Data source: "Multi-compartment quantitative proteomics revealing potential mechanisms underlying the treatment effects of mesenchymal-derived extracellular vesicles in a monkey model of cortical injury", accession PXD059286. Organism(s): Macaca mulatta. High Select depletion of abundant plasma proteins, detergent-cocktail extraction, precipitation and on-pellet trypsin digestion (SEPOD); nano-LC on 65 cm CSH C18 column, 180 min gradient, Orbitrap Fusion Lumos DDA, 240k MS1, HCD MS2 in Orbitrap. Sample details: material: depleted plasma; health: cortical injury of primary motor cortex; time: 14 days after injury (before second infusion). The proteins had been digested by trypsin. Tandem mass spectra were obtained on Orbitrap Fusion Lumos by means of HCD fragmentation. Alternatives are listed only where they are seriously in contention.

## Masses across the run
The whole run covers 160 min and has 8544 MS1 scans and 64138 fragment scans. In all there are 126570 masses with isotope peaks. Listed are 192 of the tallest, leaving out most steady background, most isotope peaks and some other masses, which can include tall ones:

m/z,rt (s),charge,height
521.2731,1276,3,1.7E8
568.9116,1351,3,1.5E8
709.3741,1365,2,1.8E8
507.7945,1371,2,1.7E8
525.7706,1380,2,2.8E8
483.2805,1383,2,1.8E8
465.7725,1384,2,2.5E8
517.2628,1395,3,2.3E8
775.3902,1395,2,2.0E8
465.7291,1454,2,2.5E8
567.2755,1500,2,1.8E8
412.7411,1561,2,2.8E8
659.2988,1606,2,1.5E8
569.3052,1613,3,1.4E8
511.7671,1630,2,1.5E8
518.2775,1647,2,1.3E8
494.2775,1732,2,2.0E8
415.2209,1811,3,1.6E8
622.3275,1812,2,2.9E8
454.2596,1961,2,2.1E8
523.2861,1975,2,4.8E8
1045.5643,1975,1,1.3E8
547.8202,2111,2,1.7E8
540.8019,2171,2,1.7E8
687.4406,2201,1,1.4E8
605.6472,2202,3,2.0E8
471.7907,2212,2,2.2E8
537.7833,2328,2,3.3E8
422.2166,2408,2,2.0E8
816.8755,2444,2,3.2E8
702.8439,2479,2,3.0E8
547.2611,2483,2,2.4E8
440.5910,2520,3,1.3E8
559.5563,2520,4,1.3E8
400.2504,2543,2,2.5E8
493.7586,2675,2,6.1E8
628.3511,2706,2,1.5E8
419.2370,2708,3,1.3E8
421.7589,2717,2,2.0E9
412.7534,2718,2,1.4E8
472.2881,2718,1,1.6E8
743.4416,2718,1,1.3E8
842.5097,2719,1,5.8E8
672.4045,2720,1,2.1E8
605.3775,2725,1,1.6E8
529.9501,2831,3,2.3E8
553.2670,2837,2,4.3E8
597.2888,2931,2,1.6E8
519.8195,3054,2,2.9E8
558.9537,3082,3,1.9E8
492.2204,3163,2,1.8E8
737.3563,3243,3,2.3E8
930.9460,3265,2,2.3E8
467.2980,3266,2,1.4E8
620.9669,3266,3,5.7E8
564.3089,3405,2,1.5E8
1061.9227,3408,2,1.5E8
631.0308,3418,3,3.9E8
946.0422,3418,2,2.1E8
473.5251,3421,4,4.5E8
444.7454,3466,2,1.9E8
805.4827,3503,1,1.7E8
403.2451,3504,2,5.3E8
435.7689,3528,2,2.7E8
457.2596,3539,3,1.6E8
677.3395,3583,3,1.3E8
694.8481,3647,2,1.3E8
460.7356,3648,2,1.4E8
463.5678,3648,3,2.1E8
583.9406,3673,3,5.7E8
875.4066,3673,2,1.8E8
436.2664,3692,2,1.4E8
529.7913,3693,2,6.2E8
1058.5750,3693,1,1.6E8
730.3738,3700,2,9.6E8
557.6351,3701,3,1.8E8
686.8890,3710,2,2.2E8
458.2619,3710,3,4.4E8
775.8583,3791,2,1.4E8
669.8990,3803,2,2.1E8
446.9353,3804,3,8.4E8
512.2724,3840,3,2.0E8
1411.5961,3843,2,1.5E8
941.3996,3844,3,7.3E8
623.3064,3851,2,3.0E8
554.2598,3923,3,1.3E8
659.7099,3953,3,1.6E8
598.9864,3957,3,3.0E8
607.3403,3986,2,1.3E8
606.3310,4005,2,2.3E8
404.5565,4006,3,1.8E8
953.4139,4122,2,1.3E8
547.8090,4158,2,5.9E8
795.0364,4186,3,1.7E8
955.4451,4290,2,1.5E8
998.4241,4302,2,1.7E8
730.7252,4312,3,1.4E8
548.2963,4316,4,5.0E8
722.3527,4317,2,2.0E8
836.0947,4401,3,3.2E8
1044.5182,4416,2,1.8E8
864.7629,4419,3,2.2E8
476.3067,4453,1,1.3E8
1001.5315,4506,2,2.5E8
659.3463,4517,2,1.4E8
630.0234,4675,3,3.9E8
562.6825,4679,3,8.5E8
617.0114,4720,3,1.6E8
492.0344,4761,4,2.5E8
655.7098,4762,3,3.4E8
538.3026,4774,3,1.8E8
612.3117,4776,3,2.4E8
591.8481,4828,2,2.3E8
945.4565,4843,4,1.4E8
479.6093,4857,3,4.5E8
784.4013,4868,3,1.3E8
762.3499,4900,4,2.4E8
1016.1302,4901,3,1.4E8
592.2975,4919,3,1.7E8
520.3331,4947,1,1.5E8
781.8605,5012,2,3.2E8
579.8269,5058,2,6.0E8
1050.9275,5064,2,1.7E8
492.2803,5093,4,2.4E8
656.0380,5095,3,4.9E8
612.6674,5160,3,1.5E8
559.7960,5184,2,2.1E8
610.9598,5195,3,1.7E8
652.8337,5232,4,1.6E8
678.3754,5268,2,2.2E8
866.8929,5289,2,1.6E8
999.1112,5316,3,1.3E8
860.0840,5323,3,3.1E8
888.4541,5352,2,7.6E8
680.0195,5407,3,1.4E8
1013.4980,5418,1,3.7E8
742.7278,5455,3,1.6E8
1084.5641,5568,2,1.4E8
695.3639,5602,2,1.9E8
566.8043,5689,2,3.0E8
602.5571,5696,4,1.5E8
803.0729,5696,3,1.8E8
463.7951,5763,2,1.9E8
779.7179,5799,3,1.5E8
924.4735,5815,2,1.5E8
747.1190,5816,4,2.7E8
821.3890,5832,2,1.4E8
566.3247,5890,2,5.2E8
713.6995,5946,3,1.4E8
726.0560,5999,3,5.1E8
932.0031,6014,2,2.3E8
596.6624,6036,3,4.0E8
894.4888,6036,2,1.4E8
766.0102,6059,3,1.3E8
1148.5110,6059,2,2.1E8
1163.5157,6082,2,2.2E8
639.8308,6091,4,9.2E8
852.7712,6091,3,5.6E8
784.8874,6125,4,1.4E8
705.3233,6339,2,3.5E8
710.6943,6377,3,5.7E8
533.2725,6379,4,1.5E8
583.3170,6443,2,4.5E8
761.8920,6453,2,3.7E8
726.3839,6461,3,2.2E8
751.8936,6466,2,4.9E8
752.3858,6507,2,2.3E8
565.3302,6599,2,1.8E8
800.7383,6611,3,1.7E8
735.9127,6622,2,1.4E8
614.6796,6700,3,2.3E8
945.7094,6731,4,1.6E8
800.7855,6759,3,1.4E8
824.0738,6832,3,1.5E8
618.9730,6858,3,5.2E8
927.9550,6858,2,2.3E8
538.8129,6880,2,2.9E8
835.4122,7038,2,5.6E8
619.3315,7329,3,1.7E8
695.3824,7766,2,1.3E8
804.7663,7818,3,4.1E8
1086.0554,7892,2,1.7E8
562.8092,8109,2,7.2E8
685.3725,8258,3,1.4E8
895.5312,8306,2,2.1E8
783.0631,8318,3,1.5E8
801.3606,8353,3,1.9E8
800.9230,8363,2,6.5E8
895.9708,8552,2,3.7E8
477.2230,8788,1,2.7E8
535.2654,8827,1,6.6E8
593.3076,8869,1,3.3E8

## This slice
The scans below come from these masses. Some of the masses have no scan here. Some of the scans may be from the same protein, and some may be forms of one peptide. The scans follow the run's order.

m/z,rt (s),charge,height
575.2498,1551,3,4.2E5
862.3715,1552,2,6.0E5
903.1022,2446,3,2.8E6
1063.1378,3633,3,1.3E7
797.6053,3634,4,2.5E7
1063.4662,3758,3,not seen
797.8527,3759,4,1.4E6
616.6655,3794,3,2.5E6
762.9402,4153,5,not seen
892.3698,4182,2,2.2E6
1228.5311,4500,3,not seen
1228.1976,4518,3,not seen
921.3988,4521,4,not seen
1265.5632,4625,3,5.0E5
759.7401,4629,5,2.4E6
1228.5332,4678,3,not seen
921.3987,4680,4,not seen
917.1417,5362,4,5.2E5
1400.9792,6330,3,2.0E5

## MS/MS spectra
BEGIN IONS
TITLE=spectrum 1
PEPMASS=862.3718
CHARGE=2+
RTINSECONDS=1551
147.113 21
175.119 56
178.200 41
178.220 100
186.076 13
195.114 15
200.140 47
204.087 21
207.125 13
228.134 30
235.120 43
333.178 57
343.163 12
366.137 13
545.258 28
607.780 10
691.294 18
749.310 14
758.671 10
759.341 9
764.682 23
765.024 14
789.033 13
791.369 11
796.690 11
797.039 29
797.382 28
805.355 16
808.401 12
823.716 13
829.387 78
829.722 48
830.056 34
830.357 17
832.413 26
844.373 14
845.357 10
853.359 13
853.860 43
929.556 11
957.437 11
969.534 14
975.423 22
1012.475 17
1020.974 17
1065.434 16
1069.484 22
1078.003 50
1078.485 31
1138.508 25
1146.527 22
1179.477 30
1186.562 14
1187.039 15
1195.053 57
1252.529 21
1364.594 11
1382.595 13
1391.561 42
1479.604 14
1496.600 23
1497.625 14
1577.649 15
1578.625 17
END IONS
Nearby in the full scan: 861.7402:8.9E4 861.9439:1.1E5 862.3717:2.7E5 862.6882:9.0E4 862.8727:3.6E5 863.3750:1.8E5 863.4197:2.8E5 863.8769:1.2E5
Assigned peaks: y1 = 147.113 | y3 = 333.178 | y5 = 545.258 | y8 = 975.423 | y9 = 1138.508 | y10 = 1252.529 | y11++ = 691.294 | y12 = 1496.600 | y13++ = 805.355 | b2 = 228.134 | b3 = 343.163 | b6 = 749.310 | b8 = 1065.434 | b9 = 1179.477 | b11 = 1391.561 | b13 = 1577.649 | y7-H2O = 797.382 | y8-H2O = 957.437 | y12-NH3 = 1479.604 | a2 = 200.140 | parent-H2O++ = 853.359 | parent-NH3++ = 853.860
Sequences that fit:
- NLDENYC[Carbamidomethyl]RNPDGEK (confidence 99%)
Protein: Plasminogen (PLG, P12545)

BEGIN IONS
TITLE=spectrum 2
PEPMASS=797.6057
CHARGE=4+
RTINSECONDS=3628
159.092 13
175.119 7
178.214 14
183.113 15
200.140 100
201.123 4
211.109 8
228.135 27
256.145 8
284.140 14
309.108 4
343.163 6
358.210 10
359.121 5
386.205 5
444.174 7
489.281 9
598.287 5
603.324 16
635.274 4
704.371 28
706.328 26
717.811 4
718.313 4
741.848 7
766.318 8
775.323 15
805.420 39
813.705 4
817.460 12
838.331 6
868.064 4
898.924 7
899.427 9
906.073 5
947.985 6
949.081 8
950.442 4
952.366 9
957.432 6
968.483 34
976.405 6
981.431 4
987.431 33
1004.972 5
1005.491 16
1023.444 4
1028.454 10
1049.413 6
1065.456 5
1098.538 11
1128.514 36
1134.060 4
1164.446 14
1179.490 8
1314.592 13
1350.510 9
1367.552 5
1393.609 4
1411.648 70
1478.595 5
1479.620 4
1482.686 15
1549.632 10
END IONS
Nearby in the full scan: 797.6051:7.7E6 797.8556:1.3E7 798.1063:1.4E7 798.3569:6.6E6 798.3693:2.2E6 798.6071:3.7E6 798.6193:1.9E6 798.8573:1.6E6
Relative to scan 1, this peptide measures about 1463.66 Da heavier. The peaks in common include that scan's b2, b3, b8 and b9.
Assigned peaks: y1 = 175.119 | y4 = 489.281 | y5 = 603.324 | y6 = 704.371 | y7 = 805.420 | y8 = 968.483 | y9 = 1128.514 | y10 = 1314.592 | y11 = 1411.648 | y11++ = 706.328 | y12 = 1482.686 | y12++ = 741.848 | y15++ = 898.924 | y17++ = 1004.972 | y20+++ = 813.705 | y21+++ = 868.064 | y22+++ = 906.073 | y23+++ = 949.081 | y24+++ = 987.431 | b2 = 228.135 | b3 = 343.163 | b8 = 1065.456 | b9 = 1179.490 | b2-NH3 = 211.109 | a2 = 200.140 | internal PW-CO = 256.145 | internal PW = 284.140 | internal DEN = 359.121 | internal GEKA = 386.205 | internal PWC[Carbamidomethyl] = 444.174 | internal PDGEKA = 598.287 | immonium W = 159.092 | y15++ M+1 = 899.427
Sequences that fit:
- NLDENYC[Carbamidomethyl]RNPDGEKAPWC[Carbamidomethyl]YTTNSQVR (confidence 99%)
Protein: Plasminogen (PLG, P12545)

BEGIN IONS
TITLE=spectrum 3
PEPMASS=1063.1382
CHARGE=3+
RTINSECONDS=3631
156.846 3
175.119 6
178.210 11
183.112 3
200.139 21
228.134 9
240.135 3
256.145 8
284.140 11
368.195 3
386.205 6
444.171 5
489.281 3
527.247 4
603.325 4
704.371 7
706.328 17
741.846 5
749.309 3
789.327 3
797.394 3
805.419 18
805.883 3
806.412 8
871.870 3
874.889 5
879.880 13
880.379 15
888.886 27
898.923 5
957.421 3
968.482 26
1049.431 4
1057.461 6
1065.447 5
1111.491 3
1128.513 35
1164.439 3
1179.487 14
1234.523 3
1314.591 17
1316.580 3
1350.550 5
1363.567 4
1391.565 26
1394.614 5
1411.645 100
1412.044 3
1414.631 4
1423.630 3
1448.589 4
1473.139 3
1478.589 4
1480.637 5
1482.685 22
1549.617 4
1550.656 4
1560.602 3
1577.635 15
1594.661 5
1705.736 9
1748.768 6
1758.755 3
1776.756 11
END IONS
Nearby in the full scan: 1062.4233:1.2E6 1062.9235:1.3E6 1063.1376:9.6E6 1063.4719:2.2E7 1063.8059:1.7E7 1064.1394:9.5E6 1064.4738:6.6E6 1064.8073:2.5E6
The same neutral mass as scan 2, in a different charge state and at about the same time. Shared peaks include that scan's y8, y9, y10, y11, y11++, y12, y12++ and y15++.
Assigned peaks: y1 = 175.119 | y4 = 489.281 | y5 = 603.325 | y6 = 704.371 | y7 = 805.419 | y8 = 968.482 | y9 = 1128.513 | y10 = 1314.591 | y11 = 1411.645 | y11++ = 706.328 | y12 = 1482.685 | y12++ = 741.846 | y13++ = 805.883 | y15++ = 898.923 | y24++ = 1480.637 | b2 = 228.134 | b6 = 749.309 | b8 = 1065.447 | b9 = 1179.487 | b11 = 1391.565 | b12 = 1448.589 | b13 = 1577.635 | b13++ = 789.327 | b14 = 1705.736 | b15 = 1776.756 | b15++ = 888.886 | y9-NH3 = 1111.491 | y11-NH3 = 1394.614 | b13-NH3 = 1560.602 | b15-H2O = 1758.755 | b15-H2O++ = 879.880 | b15-NH3++ = 880.379 | a2 = 200.139 | a11 = 1363.567 | a15 = 1748.768 | parent-NH3+++ = 1057.461 | internal PW-CO = 256.145 | internal PW = 284.140 | internal GEKA = 386.205 | internal PWC[Carbamidomethyl] = 444.171 | internal PDGEK = 527.247
Sequences that fit:
- NLDENYC[Carbamidomethyl]RNPDGEKAPWC[Carbamidomethyl]YTTNSQVR (confidence 99%)
Protein: Plasminogen (PLG, P12545)

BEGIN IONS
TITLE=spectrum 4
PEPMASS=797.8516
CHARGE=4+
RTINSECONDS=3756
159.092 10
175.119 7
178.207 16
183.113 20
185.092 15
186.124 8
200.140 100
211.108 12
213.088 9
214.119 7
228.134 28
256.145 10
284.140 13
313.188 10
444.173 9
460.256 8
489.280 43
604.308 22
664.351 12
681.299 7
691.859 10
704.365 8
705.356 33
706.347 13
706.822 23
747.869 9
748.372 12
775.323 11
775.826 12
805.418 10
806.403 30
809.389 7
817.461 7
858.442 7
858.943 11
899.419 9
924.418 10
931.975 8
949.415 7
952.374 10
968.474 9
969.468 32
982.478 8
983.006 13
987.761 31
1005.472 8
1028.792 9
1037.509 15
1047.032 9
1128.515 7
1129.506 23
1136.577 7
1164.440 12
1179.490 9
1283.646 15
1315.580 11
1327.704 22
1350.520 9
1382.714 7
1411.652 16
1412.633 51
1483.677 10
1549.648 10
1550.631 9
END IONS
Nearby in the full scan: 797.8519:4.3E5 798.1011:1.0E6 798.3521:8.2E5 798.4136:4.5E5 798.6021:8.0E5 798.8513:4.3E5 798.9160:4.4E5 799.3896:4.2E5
Relative to scan 2, the neutral mass is about 0.98 Da heavier. Shared peaks include that scan's b2, b9, y1 and y4. Shifted by that mass: scan 2's y5 to 604.308, y6 to 705.356, y7 to 806.403, y8 to 969.468, y9 to 1129.506.
Assigned peaks: y1 = 175.119 | y4 = 489.280 | y5 = 604.308 | y6 = 705.356 | y7 = 806.403 | y8 = 969.468 | y9 = 1129.506 | y10 = 1315.580 | y11 = 1412.633 | y11++ = 706.822 | y12 = 1483.677 | y15++ = 899.419 | y23+++ = 949.415 | y24+++ = 987.761 | b2 = 228.134 | b9 = 1179.490 | b2-NH3 = 211.108 | a2 = 200.140 | internal PD-CO = 185.092 | internal PD = 213.088 | internal PW-CO = 256.145 | internal PW = 284.140 | internal PWC[Carbamidomethyl] = 444.173 | immonium W = 159.092
Sequences that fit:
- NLDENYC[Carbamidomethyl]RNPDGEKAPWC[Carbamidomethyl]YTTN[Deamidated]SQVR (confidence 98%)
Protein: Plasminogen (PLG, P12545)

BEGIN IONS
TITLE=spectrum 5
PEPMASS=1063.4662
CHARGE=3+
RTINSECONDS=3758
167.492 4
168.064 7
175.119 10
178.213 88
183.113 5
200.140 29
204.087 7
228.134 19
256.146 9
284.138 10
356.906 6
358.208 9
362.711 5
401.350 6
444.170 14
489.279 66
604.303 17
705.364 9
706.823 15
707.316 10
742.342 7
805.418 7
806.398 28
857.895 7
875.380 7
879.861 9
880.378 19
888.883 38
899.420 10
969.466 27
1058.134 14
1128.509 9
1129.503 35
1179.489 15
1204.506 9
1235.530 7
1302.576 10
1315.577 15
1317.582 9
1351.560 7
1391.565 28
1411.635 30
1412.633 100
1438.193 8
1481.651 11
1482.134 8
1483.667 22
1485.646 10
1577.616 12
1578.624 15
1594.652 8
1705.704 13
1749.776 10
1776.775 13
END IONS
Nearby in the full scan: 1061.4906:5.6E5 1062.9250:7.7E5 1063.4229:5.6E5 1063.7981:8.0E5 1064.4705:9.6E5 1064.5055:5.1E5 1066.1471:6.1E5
The same neutral mass as scan 4, in a different charge state and at about the same time. Shared peaks include scan 4's y7, y8, y9, y10, y11, y11++, y12 and y15++.
Assigned peaks: y1 = 175.119 | y4 = 489.279 | y5 = 604.303 | y6 = 705.364 | y7 = 806.398 | y8 = 969.466 | y9 = 1129.503 | y10 = 1315.577 | y11 = 1412.633 | y11++ = 706.823 | y12 = 1483.667 | y12++ = 742.342 | y15++ = 899.420 | b2 = 228.134 | b9 = 1179.489 | b11 = 1391.565 | b13 = 1577.616 | b14 = 1705.704 | b15 = 1776.775 | b15++ = 888.883 | b15-NH3++ = 880.378 | a2 = 200.140 | internal PW-CO = 256.146 | internal PW = 284.138 | internal PWC[Carbamidomethyl] = 444.170 | b13 M+1 = 1578.624
Sequences that fit:
- NLDENYC[Carbamidomethyl]RNPDGEKAPWC[Carbamidomethyl]YTTN[Deamidated]SQVR (confidence 98%)
Protein: Plasminogen (PLG, P12545)

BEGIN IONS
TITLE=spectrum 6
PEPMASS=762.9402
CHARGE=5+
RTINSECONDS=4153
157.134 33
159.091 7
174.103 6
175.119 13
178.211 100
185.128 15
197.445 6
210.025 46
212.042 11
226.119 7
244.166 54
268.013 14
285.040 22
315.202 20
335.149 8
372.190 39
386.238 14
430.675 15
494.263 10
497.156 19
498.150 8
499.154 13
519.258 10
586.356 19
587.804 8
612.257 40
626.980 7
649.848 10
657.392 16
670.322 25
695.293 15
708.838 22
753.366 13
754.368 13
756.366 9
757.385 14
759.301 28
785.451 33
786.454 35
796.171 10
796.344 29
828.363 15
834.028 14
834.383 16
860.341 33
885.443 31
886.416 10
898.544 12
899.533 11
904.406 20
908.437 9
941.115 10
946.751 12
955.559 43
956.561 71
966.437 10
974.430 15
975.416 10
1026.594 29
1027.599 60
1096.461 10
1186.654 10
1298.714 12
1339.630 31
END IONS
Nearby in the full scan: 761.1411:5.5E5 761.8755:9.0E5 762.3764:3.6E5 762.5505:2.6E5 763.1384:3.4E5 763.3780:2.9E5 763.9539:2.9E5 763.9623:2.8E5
Assigned peaks: y1 = 175.119 | y2 = 335.149 | y4 = 612.257 | y5 = 759.301 | y6 = 860.341 | y6++ = 430.675 | b9 = 1096.461 | b24+++ = 946.751 | y5-CH4SO = 695.293 | y6-CH4SO = 796.344 | immonium W = 159.091
Sequences that fit:
- KC[Carbamidomethyl]QSWSSMTPHWHEKTPENFPNAGLTM[Oxidation]NYC[Carbamidomethyl]R (confidence 60%)
Protein: Plasminogen (PLG, P12545), if the peptide is right

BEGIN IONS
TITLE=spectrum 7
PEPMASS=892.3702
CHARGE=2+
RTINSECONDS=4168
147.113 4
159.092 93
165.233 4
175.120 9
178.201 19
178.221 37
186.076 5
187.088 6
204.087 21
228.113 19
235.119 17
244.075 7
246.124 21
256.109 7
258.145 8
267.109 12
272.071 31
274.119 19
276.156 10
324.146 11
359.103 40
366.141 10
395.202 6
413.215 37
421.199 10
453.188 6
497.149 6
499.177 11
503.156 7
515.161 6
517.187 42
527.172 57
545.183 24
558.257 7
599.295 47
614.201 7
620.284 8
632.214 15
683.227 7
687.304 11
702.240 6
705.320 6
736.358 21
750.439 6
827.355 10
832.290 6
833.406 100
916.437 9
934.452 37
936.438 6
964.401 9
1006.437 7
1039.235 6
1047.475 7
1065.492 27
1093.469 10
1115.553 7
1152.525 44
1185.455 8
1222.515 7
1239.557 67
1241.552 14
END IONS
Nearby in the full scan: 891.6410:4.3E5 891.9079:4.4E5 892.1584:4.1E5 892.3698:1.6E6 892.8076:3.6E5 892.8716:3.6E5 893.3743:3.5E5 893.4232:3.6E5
Assigned peaks: y1 = 147.113 | y2 = 276.156 | y3 = 413.215 | y4 = 599.295 | y5 = 736.358 | y6 = 833.406 | y7 = 934.452 | y8 = 1065.492 | y9 = 1152.525 | y10 = 1239.557 | y10++ = 620.284 | b2 = 272.071 | b3 = 359.103 | b4 = 545.183 | b5 = 632.214 | b10 = 1185.455 | y2-H2O = 258.145 | y3-H2O = 395.202 | y7-H2O = 916.437 | y8-H2O = 1047.475 | b4-H2O = 527.172 | b5-H2O = 614.201 | a2 = 244.075 | a4 = 517.187 | internal PH = 235.119 | internal SW-CO = 246.124 | internal SW-H2O = 256.109 | internal HE = 267.109 | internal SW = 274.119 | internal HW = 324.146 | internal PHW = 421.199 | internal WHE = 453.188 | internal PHWH = 558.257 | internal PHWHE = 687.304 | immonium W = 159.092
Sequences that fit:
- C[Carbamidomethyl]Q[Ammonia-loss]SWSSMTPHWHEK (confidence 75%)
Protein: Plasminogen (PLG, P12545), if the peptide is right

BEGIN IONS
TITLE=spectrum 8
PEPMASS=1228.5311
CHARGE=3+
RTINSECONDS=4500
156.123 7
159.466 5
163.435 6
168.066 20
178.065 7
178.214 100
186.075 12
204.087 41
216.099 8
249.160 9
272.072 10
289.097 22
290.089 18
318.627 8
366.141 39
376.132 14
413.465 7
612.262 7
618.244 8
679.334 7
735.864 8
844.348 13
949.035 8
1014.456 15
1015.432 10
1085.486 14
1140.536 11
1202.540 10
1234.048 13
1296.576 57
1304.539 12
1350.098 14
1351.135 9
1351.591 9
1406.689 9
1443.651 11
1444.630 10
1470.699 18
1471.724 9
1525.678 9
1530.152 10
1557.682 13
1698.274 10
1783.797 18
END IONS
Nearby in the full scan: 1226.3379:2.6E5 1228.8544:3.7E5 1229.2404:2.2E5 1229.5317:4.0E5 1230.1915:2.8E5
Assigned peaks: y4 = 612.262 | y6 = 844.348 | y8 = 1014.456 | y9 = 1085.486 | y11 = 1296.576 | y12 = 1443.651 | y13 = 1557.682 | y15 = 1783.797 | y22++ = 1350.098 | b2 = 289.097 | b3 = 376.132 | b2-NH3 = 272.072
Sequences that fit:
- C[Carbamidomethyl]QSWSSM[Oxidation]TPHWHEKTPENFPNAGLTMNYC[Carbamidomethyl]R with an M+1 precursor (confidence 60%)
- C[Carbamidomethyl]QSW[Oxidation]SSMTPHWHEKTPENFPNAGLTMNYC[Carbamidomethyl]R with an M+1 precursor (confidence 25%)
Protein: Plasminogen (PLG, P12545)

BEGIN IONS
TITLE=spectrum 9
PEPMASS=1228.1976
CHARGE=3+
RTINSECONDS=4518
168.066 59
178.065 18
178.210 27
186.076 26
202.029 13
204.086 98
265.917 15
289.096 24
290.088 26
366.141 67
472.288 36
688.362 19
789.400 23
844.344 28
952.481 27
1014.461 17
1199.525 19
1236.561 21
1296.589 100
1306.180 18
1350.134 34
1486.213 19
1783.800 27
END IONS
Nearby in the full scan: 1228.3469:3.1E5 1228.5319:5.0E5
Assigned peaks: y6 = 844.344 | y8 = 1014.461 | y10 = 1199.525 | y11 = 1296.589 | y15 = 1783.800 | y22++ = 1350.134 | b2 = 289.096
Sequences that fit:
- C[Carbamidomethyl]QSWSSM[Oxidation]TPHWHEKTPENFPNAGLTMNYC[Carbamidomethyl]R (confidence 60%)
Protein: Plasminogen (PLG, P12545), if the peptide is right

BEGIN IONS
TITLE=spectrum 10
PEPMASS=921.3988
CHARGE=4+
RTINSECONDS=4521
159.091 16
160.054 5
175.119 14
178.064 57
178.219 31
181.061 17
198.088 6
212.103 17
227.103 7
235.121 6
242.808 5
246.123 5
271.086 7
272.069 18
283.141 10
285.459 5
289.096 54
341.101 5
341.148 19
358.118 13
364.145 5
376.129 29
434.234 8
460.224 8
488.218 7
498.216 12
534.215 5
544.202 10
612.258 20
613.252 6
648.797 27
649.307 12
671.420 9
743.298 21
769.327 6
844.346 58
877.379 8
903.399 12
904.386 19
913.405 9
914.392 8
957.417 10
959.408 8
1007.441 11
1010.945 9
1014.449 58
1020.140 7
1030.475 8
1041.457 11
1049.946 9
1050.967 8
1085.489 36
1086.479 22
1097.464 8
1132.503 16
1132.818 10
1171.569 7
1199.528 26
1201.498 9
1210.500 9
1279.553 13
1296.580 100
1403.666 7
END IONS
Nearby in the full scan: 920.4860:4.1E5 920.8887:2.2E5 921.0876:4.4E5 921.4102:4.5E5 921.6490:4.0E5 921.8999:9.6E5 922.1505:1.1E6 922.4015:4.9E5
Assigned peaks: y1 = 175.119 | y3 = 498.216 | y4 = 612.258 | y5 = 743.298 | y6 = 844.346 | y8 = 1014.449 | y9 = 1085.489 | y10 = 1199.528 | y11 = 1296.580 | y11++ = 648.797 | b2 = 289.096 | b3 = 376.129 | y11-NH3 = 1279.553 | b2-H2O = 271.086 | b2-NH3 = 272.069 | b3-H2O = 358.118 | b4-H2O = 544.202 | internal PN = 212.103 | internal PE = 227.103 | internal PH = 235.121 | internal PNA = 283.141 | internal PEN = 341.148 | internal LTMN = 460.224 | internal PENF = 488.218 | immonium W = 159.091
Sequences that fit:
- C[Carbamidomethyl]QSWSSM[Oxidation]TPHWHEKTPENFPNAGLTMNYC[Carbamidomethyl]R (confidence 90%)
Protein: Plasminogen (PLG, P12545)

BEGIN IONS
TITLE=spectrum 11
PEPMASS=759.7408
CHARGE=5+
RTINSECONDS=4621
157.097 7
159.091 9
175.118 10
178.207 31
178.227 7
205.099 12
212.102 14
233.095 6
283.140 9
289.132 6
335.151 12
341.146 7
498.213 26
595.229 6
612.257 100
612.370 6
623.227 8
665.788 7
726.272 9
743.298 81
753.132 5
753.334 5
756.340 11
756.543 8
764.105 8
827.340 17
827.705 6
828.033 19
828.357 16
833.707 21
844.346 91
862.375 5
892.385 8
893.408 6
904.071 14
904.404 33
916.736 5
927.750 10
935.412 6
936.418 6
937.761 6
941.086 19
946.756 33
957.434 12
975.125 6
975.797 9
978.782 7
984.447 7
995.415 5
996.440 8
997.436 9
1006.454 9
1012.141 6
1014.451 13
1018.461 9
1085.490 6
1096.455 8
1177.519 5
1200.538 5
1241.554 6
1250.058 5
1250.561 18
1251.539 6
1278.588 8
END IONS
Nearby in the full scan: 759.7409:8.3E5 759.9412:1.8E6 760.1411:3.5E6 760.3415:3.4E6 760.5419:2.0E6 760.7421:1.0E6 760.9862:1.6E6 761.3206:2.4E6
Against scan 10, this peptide measures about 112.10 Da heavier. The peaks in common include scan 10's y1, y3, y4, y5, y6, y8 and y9.
Assigned peaks: y1 = 175.118 | y2 = 335.151 | y3 = 498.213 | y4 = 612.257 | y5 = 743.298 | y6 = 844.346 | y7 = 957.434 | y8 = 1014.451 | y9 = 1085.490 | b2 = 289.132 | b8 = 995.415 | b9 = 1096.455 | b11++ = 665.788 | b16++ = 1006.454 | b20++ = 1250.058 | b20+++ = 833.707 | b22+++ = 904.071 | b23+++ = 927.750 | b24+++ = 946.756 | b25+++ = 984.447 | y4-NH3 = 595.229 | y5-NH3 = 726.272 | y8-H2O = 996.440 | y11-H2O = 1278.588 | b20-NH3++ = 1241.554 | parent-NH3^5 = 756.340 | internal MT-CO = 205.099 | internal PN = 212.102 | internal MT = 233.095 | internal PNA = 283.140 | internal PEN = 341.146 | immonium W = 159.091 | parent-NH3^5 M+1 = 756.543 | b22+++ M+1 = 904.404 | y8-H2O M+1 = 997.436
Sequences that fit:
- KC[Carbamidomethyl]QSWSSMTPHWHEKTPENFPNAGLTMNYC[Carbamidomethyl]R (confidence 99%)
Protein: Plasminogen (PLG, P12545)

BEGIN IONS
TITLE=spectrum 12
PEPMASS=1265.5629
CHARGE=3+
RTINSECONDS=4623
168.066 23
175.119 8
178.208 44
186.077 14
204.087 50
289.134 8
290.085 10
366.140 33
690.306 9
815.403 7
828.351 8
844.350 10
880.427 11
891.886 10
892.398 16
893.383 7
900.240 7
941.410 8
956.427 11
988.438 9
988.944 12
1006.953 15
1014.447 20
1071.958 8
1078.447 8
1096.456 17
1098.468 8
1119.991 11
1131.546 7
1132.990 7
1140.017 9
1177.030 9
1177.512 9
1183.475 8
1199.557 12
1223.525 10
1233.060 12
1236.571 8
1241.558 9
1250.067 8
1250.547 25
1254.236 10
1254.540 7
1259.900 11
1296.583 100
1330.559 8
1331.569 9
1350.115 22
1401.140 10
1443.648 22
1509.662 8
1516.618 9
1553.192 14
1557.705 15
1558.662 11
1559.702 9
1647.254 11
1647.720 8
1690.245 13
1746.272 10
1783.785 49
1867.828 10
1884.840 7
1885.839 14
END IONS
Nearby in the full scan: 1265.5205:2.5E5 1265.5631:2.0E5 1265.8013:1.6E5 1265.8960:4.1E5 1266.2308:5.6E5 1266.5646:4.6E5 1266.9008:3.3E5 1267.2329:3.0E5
The same neutral mass as scan 11, at another charge and at about the same time. The peaks in common include that scan's b2, b9, b20++, y1, y6 and y8.
Assigned peaks: y1 = 175.119 | y6 = 844.350 | y8 = 1014.447 | y11 = 1296.583 | y12 = 1443.648 | y13 = 1557.705 | y15 = 1783.785 | y15++ = 892.398 | y16 = 1884.840 | y19++ = 1140.017 | y20++ = 1233.060 | y22++ = 1350.115 | y25++ = 1509.662 | y26++ = 1553.192 | b2 = 289.134 | b5 = 690.306 | b9 = 1096.456 | b11 = 1330.559 | b14++ = 891.886 | b20++ = 1250.067 | y16-NH3 = 1867.828 | b9-H2O = 1078.447 | b20-NH3++ = 1241.558 | parent-NH3+++ = 1259.900 | b11 M+1 = 1331.569 | y16 M+1 = 1885.839
Sequences that fit:
- KC[Carbamidomethyl]QSWSSMTPHWHEKTPENFPNAGLTMNYC[Carbamidomethyl]R (confidence 99%)
Protein: Plasminogen (PLG, P12545)

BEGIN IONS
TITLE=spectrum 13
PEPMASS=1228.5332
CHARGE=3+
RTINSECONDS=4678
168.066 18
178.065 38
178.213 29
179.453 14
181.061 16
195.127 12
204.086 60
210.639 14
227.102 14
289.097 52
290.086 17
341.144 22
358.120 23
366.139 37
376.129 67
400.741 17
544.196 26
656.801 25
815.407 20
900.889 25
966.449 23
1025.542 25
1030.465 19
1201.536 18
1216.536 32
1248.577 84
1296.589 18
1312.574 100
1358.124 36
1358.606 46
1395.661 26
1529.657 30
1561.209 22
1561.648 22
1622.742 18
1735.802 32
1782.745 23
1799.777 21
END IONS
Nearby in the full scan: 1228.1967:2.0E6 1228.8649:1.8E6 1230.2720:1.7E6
Assigned peaks: y8 = 1030.465 | y11 = 1312.574 | y11++ = 656.801 | y15 = 1799.777 | y22++ = 1358.124 | y26++ = 1561.209 | b2 = 289.097 | b3 = 376.129 | b14 = 1782.745 | y8-CH4SO = 966.449 | y11-CH4SO = 1248.577 | b3-H2O = 358.120 | b4-H2O = 544.196 | internal PEN = 341.144
Sequences that fit:
- C[Carbamidomethyl]QSWSSMTPHWHEKTPENFPNAGLTM[Oxidation]NYC[Carbamidomethyl]R with an M+1 precursor (confidence 90%)
Protein: Plasminogen (PLG, P12545)

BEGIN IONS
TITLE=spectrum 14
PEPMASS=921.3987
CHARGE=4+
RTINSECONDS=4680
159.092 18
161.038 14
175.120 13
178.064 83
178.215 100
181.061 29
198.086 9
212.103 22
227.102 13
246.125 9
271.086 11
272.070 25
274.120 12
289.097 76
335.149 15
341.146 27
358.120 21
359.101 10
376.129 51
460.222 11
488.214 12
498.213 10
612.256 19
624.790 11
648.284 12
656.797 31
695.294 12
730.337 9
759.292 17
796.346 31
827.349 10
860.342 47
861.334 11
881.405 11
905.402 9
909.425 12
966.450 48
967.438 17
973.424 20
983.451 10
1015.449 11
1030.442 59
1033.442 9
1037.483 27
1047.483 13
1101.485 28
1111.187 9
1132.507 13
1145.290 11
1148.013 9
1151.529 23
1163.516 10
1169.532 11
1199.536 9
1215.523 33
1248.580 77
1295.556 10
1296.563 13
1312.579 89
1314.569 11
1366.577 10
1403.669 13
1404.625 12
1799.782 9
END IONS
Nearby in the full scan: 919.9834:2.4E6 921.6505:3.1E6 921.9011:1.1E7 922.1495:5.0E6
The same precursor as scan 10, but 3 min later. A modification may sit on another residue here, which would move the fragments between the two sites. The peaks in common include scan 10's b2, b3, y1, y3 and y4.
Assigned peaks: y1 = 175.120 | y2 = 335.149 | y3 = 498.213 | y4 = 612.256 | y5 = 759.292 | y6 = 860.342 | y7 = 973.424 | y8 = 1030.442 | y9 = 1101.485 | y10 = 1215.523 | y11 = 1312.579 | y11++ = 656.797 | y12++ = 730.337 | y15 = 1799.782 | y19++ = 1148.013 | b2 = 289.097 | b3 = 376.129 | y5-CH4SO = 695.294 | y6-CH4SO = 796.346 | y7-CH4SO = 909.425 | y8-CH4SO = 966.450 | y9-CH4SO = 1037.483 | y10-CH4SO = 1151.529 | y11-CH4SO = 1248.580 | y11-NH3 = 1295.556 | y11-CH4SO++ = 624.790 | y11-NH3++ = 648.284 | b2-H2O = 271.086 | b2-NH3 = 272.070 | b3-H2O = 358.120 | b3-NH3 = 359.101 | parent-CH4SO++++ = 905.402 | internal PN = 212.103 | internal PE = 227.102 | internal SW-CO = 246.125 | internal SW = 274.120 | internal PEN = 341.146 | internal PENF = 488.214 | immonium W = 159.092 | y11-NH3 M+1 = 1296.563
Sequences that fit:
- C[Carbamidomethyl]QSWSSMTPHWHEKTPENFPNAGLTM[Oxidation]NYC[Carbamidomethyl]R (confidence 99%)
Protein: Plasminogen (PLG, P12545)

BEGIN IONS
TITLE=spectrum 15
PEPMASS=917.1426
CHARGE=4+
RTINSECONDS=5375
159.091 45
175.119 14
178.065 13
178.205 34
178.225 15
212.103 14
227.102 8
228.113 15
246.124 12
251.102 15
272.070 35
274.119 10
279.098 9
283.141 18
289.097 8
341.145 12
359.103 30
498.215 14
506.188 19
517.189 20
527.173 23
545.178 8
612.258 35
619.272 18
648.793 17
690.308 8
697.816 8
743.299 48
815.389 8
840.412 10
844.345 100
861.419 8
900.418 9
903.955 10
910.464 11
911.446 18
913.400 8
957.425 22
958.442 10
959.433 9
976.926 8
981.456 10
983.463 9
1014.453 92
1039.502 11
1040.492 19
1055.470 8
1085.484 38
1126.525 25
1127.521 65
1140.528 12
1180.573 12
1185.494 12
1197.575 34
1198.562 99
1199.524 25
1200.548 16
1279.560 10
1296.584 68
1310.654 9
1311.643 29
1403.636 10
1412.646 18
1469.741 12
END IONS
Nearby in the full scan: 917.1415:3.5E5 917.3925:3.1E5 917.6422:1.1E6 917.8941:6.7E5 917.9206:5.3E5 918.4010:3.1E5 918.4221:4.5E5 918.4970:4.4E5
Assigned peaks: y1 = 175.119 | y3 = 498.215 | y4 = 612.258 | y5 = 743.299 | y6 = 844.345 | y7 = 957.425 | y8 = 1014.453 | y9 = 1085.484 | y10 = 1199.524 | y11 = 1296.584 | y11++ = 648.793 | y22+++ = 900.418 | b2 = 272.070 | b3 = 359.103 | b4 = 545.178 | b19++ = 1185.494 | y11-NH3 = 1279.560 | b4-H2O = 527.173 | a4 = 517.189 | internal PN = 212.103 | internal PE = 227.102 | internal SW-CO = 246.124 | internal SW = 274.119 | internal PNA = 283.141 | internal PEN = 341.145 | immonium W = 159.091
Sequences that fit:
- C[Carbamidomethyl]Q[Ammonia-loss]SWSSM[Oxidation]TPHWHEKTPENFPNAGLTMNYC[Carbamidomethyl]R (confidence 20%)
- C[Carbamidomethyl]Q[Ammonia-loss]SWSSMTPHW[Oxidation]HEKTPENFPNAGLTMNYC[Carbamidomethyl]R (confidence 10%)
Protein: Plasminogen (PLG, P12545), if the peptide is right

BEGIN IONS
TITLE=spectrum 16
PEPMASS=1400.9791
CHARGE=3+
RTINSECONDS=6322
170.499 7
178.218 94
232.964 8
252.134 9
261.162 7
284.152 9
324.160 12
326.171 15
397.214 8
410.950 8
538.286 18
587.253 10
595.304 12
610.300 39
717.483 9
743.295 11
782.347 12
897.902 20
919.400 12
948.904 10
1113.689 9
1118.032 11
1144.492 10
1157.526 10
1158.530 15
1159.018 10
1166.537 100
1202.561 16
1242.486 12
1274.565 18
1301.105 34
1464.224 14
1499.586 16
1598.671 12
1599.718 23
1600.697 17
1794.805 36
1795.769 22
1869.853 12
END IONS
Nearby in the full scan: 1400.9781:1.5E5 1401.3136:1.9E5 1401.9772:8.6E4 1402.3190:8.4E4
Assigned peaks: y5 = 610.300 | y7 = 782.347 | y8 = 919.400 | y10 = 1242.486 | y12 = 1499.586 | y13 = 1598.671 | y15 = 1794.805 | y15++ = 897.902 | y19++ = 1118.032 | y20++ = 1166.537 | y23++ = 1301.105 | b5 = 587.253 | b12 = 1274.565 | b15 = 1599.718 | y20-H2O++ = 1157.526 | b7-H2O = 743.295 | internal PPE = 324.160 | internal PLD = 326.171 | internal PPELT = 538.286
Sequences that fit:
- IPSC[Carbamidomethyl]ESSPVSTEPLDPTAPPELTPVVQEC[Carbamidomethyl]YHGDGQSYR with an M+1 precursor (confidence 90%)
Protein: Plasminogen (PLG, P12545)

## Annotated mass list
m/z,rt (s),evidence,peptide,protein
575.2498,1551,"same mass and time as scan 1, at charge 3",NLDENYC[Carbamidomethyl]RNPDGEK,PLG
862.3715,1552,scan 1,NLDENYC[Carbamidomethyl]RNPDGEK,PLG
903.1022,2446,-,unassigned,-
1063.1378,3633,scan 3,NLDENYC[Carbamidomethyl]RNPDGEKAPWC[Carbamidomethyl]YTTNSQVR,PLG
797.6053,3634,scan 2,NLDENYC[Carbamidomethyl]RNPDGEKAPWC[Carbamidomethyl]YTTNSQVR,PLG
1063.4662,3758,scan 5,NLDENYC[Carbamidomethyl]RNPDGEKAPWC[Carbamidomethyl]YTTN[Deamidated]SQVR,PLG
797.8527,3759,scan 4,NLDENYC[Carbamidomethyl]RNPDGEKAPWC[Carbamidomethyl]YTTN[Deamidated]SQVR,PLG
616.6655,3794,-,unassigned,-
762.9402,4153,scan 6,KC[Carbamidomethyl]QSWSSMTPHWHEKTPENFPNAGLTM[Oxidation]NYC[Carbamidomethyl]R (uncertain),"PLG, if the peptide is right"
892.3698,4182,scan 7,C[Carbamidomethyl]Q[Ammonia-loss]SWSSMTPHWHEK (uncertain),"PLG, if the peptide is right"
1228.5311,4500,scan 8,C[Carbamidomethyl]QSWSSM[Oxidation]TPHWHEKTPENFPNAGLTMNYC[Carbamidomethyl]R with an M+1 precursor (site uncertain),PLG
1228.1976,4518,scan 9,C[Carbamidomethyl]QSWSSM[Oxidation]TPHWHEKTPENFPNAGLTMNYC[Carbamidomethyl]R (uncertain),"PLG, if the peptide is right"
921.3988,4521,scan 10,C[Carbamidomethyl]QSWSSM[Oxidation]TPHWHEKTPENFPNAGLTMNYC[Carbamidomethyl]R,PLG
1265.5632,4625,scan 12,KC[Carbamidomethyl]QSWSSMTPHWHEKTPENFPNAGLTMNYC[Carbamidomethyl]R,PLG
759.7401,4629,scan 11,KC[Carbamidomethyl]QSWSSMTPHWHEKTPENFPNAGLTMNYC[Carbamidomethyl]R,PLG
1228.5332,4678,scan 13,C[Carbamidomethyl]QSWSSMTPHWHEKTPENFPNAGLTM[Oxidation]NYC[Carbamidomethyl]R with an M+1 precursor,PLG
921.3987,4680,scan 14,C[Carbamidomethyl]QSWSSMTPHWHEKTPENFPNAGLTM[Oxidation]NYC[Carbamidomethyl]R,PLG
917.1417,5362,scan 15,C[Carbamidomethyl]Q[Ammonia-loss]SWSSM[Oxidation]TPHWHEKTPENFPNAGLTMNYC[Carbamidomethyl]R (only a guess),"PLG, if the peptide is right"
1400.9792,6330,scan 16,IPSC[Carbamidomethyl]ESSPVSTEPLDPTAPPELTPVVQEC[Carbamidomethyl]YHGDGQSYR with an M+1 precursor,PLG

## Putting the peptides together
- Scans 1, 2, 3, 4, 5, 8, 10, 11, 12, 13, 14 and 16: 5 peptides of Plasminogen (PLG, P12545). These scans cover residues 318-343, 349-386 and 397-427 of its 810 residues. Scans 6, 7, 9 and 15 may belong here too.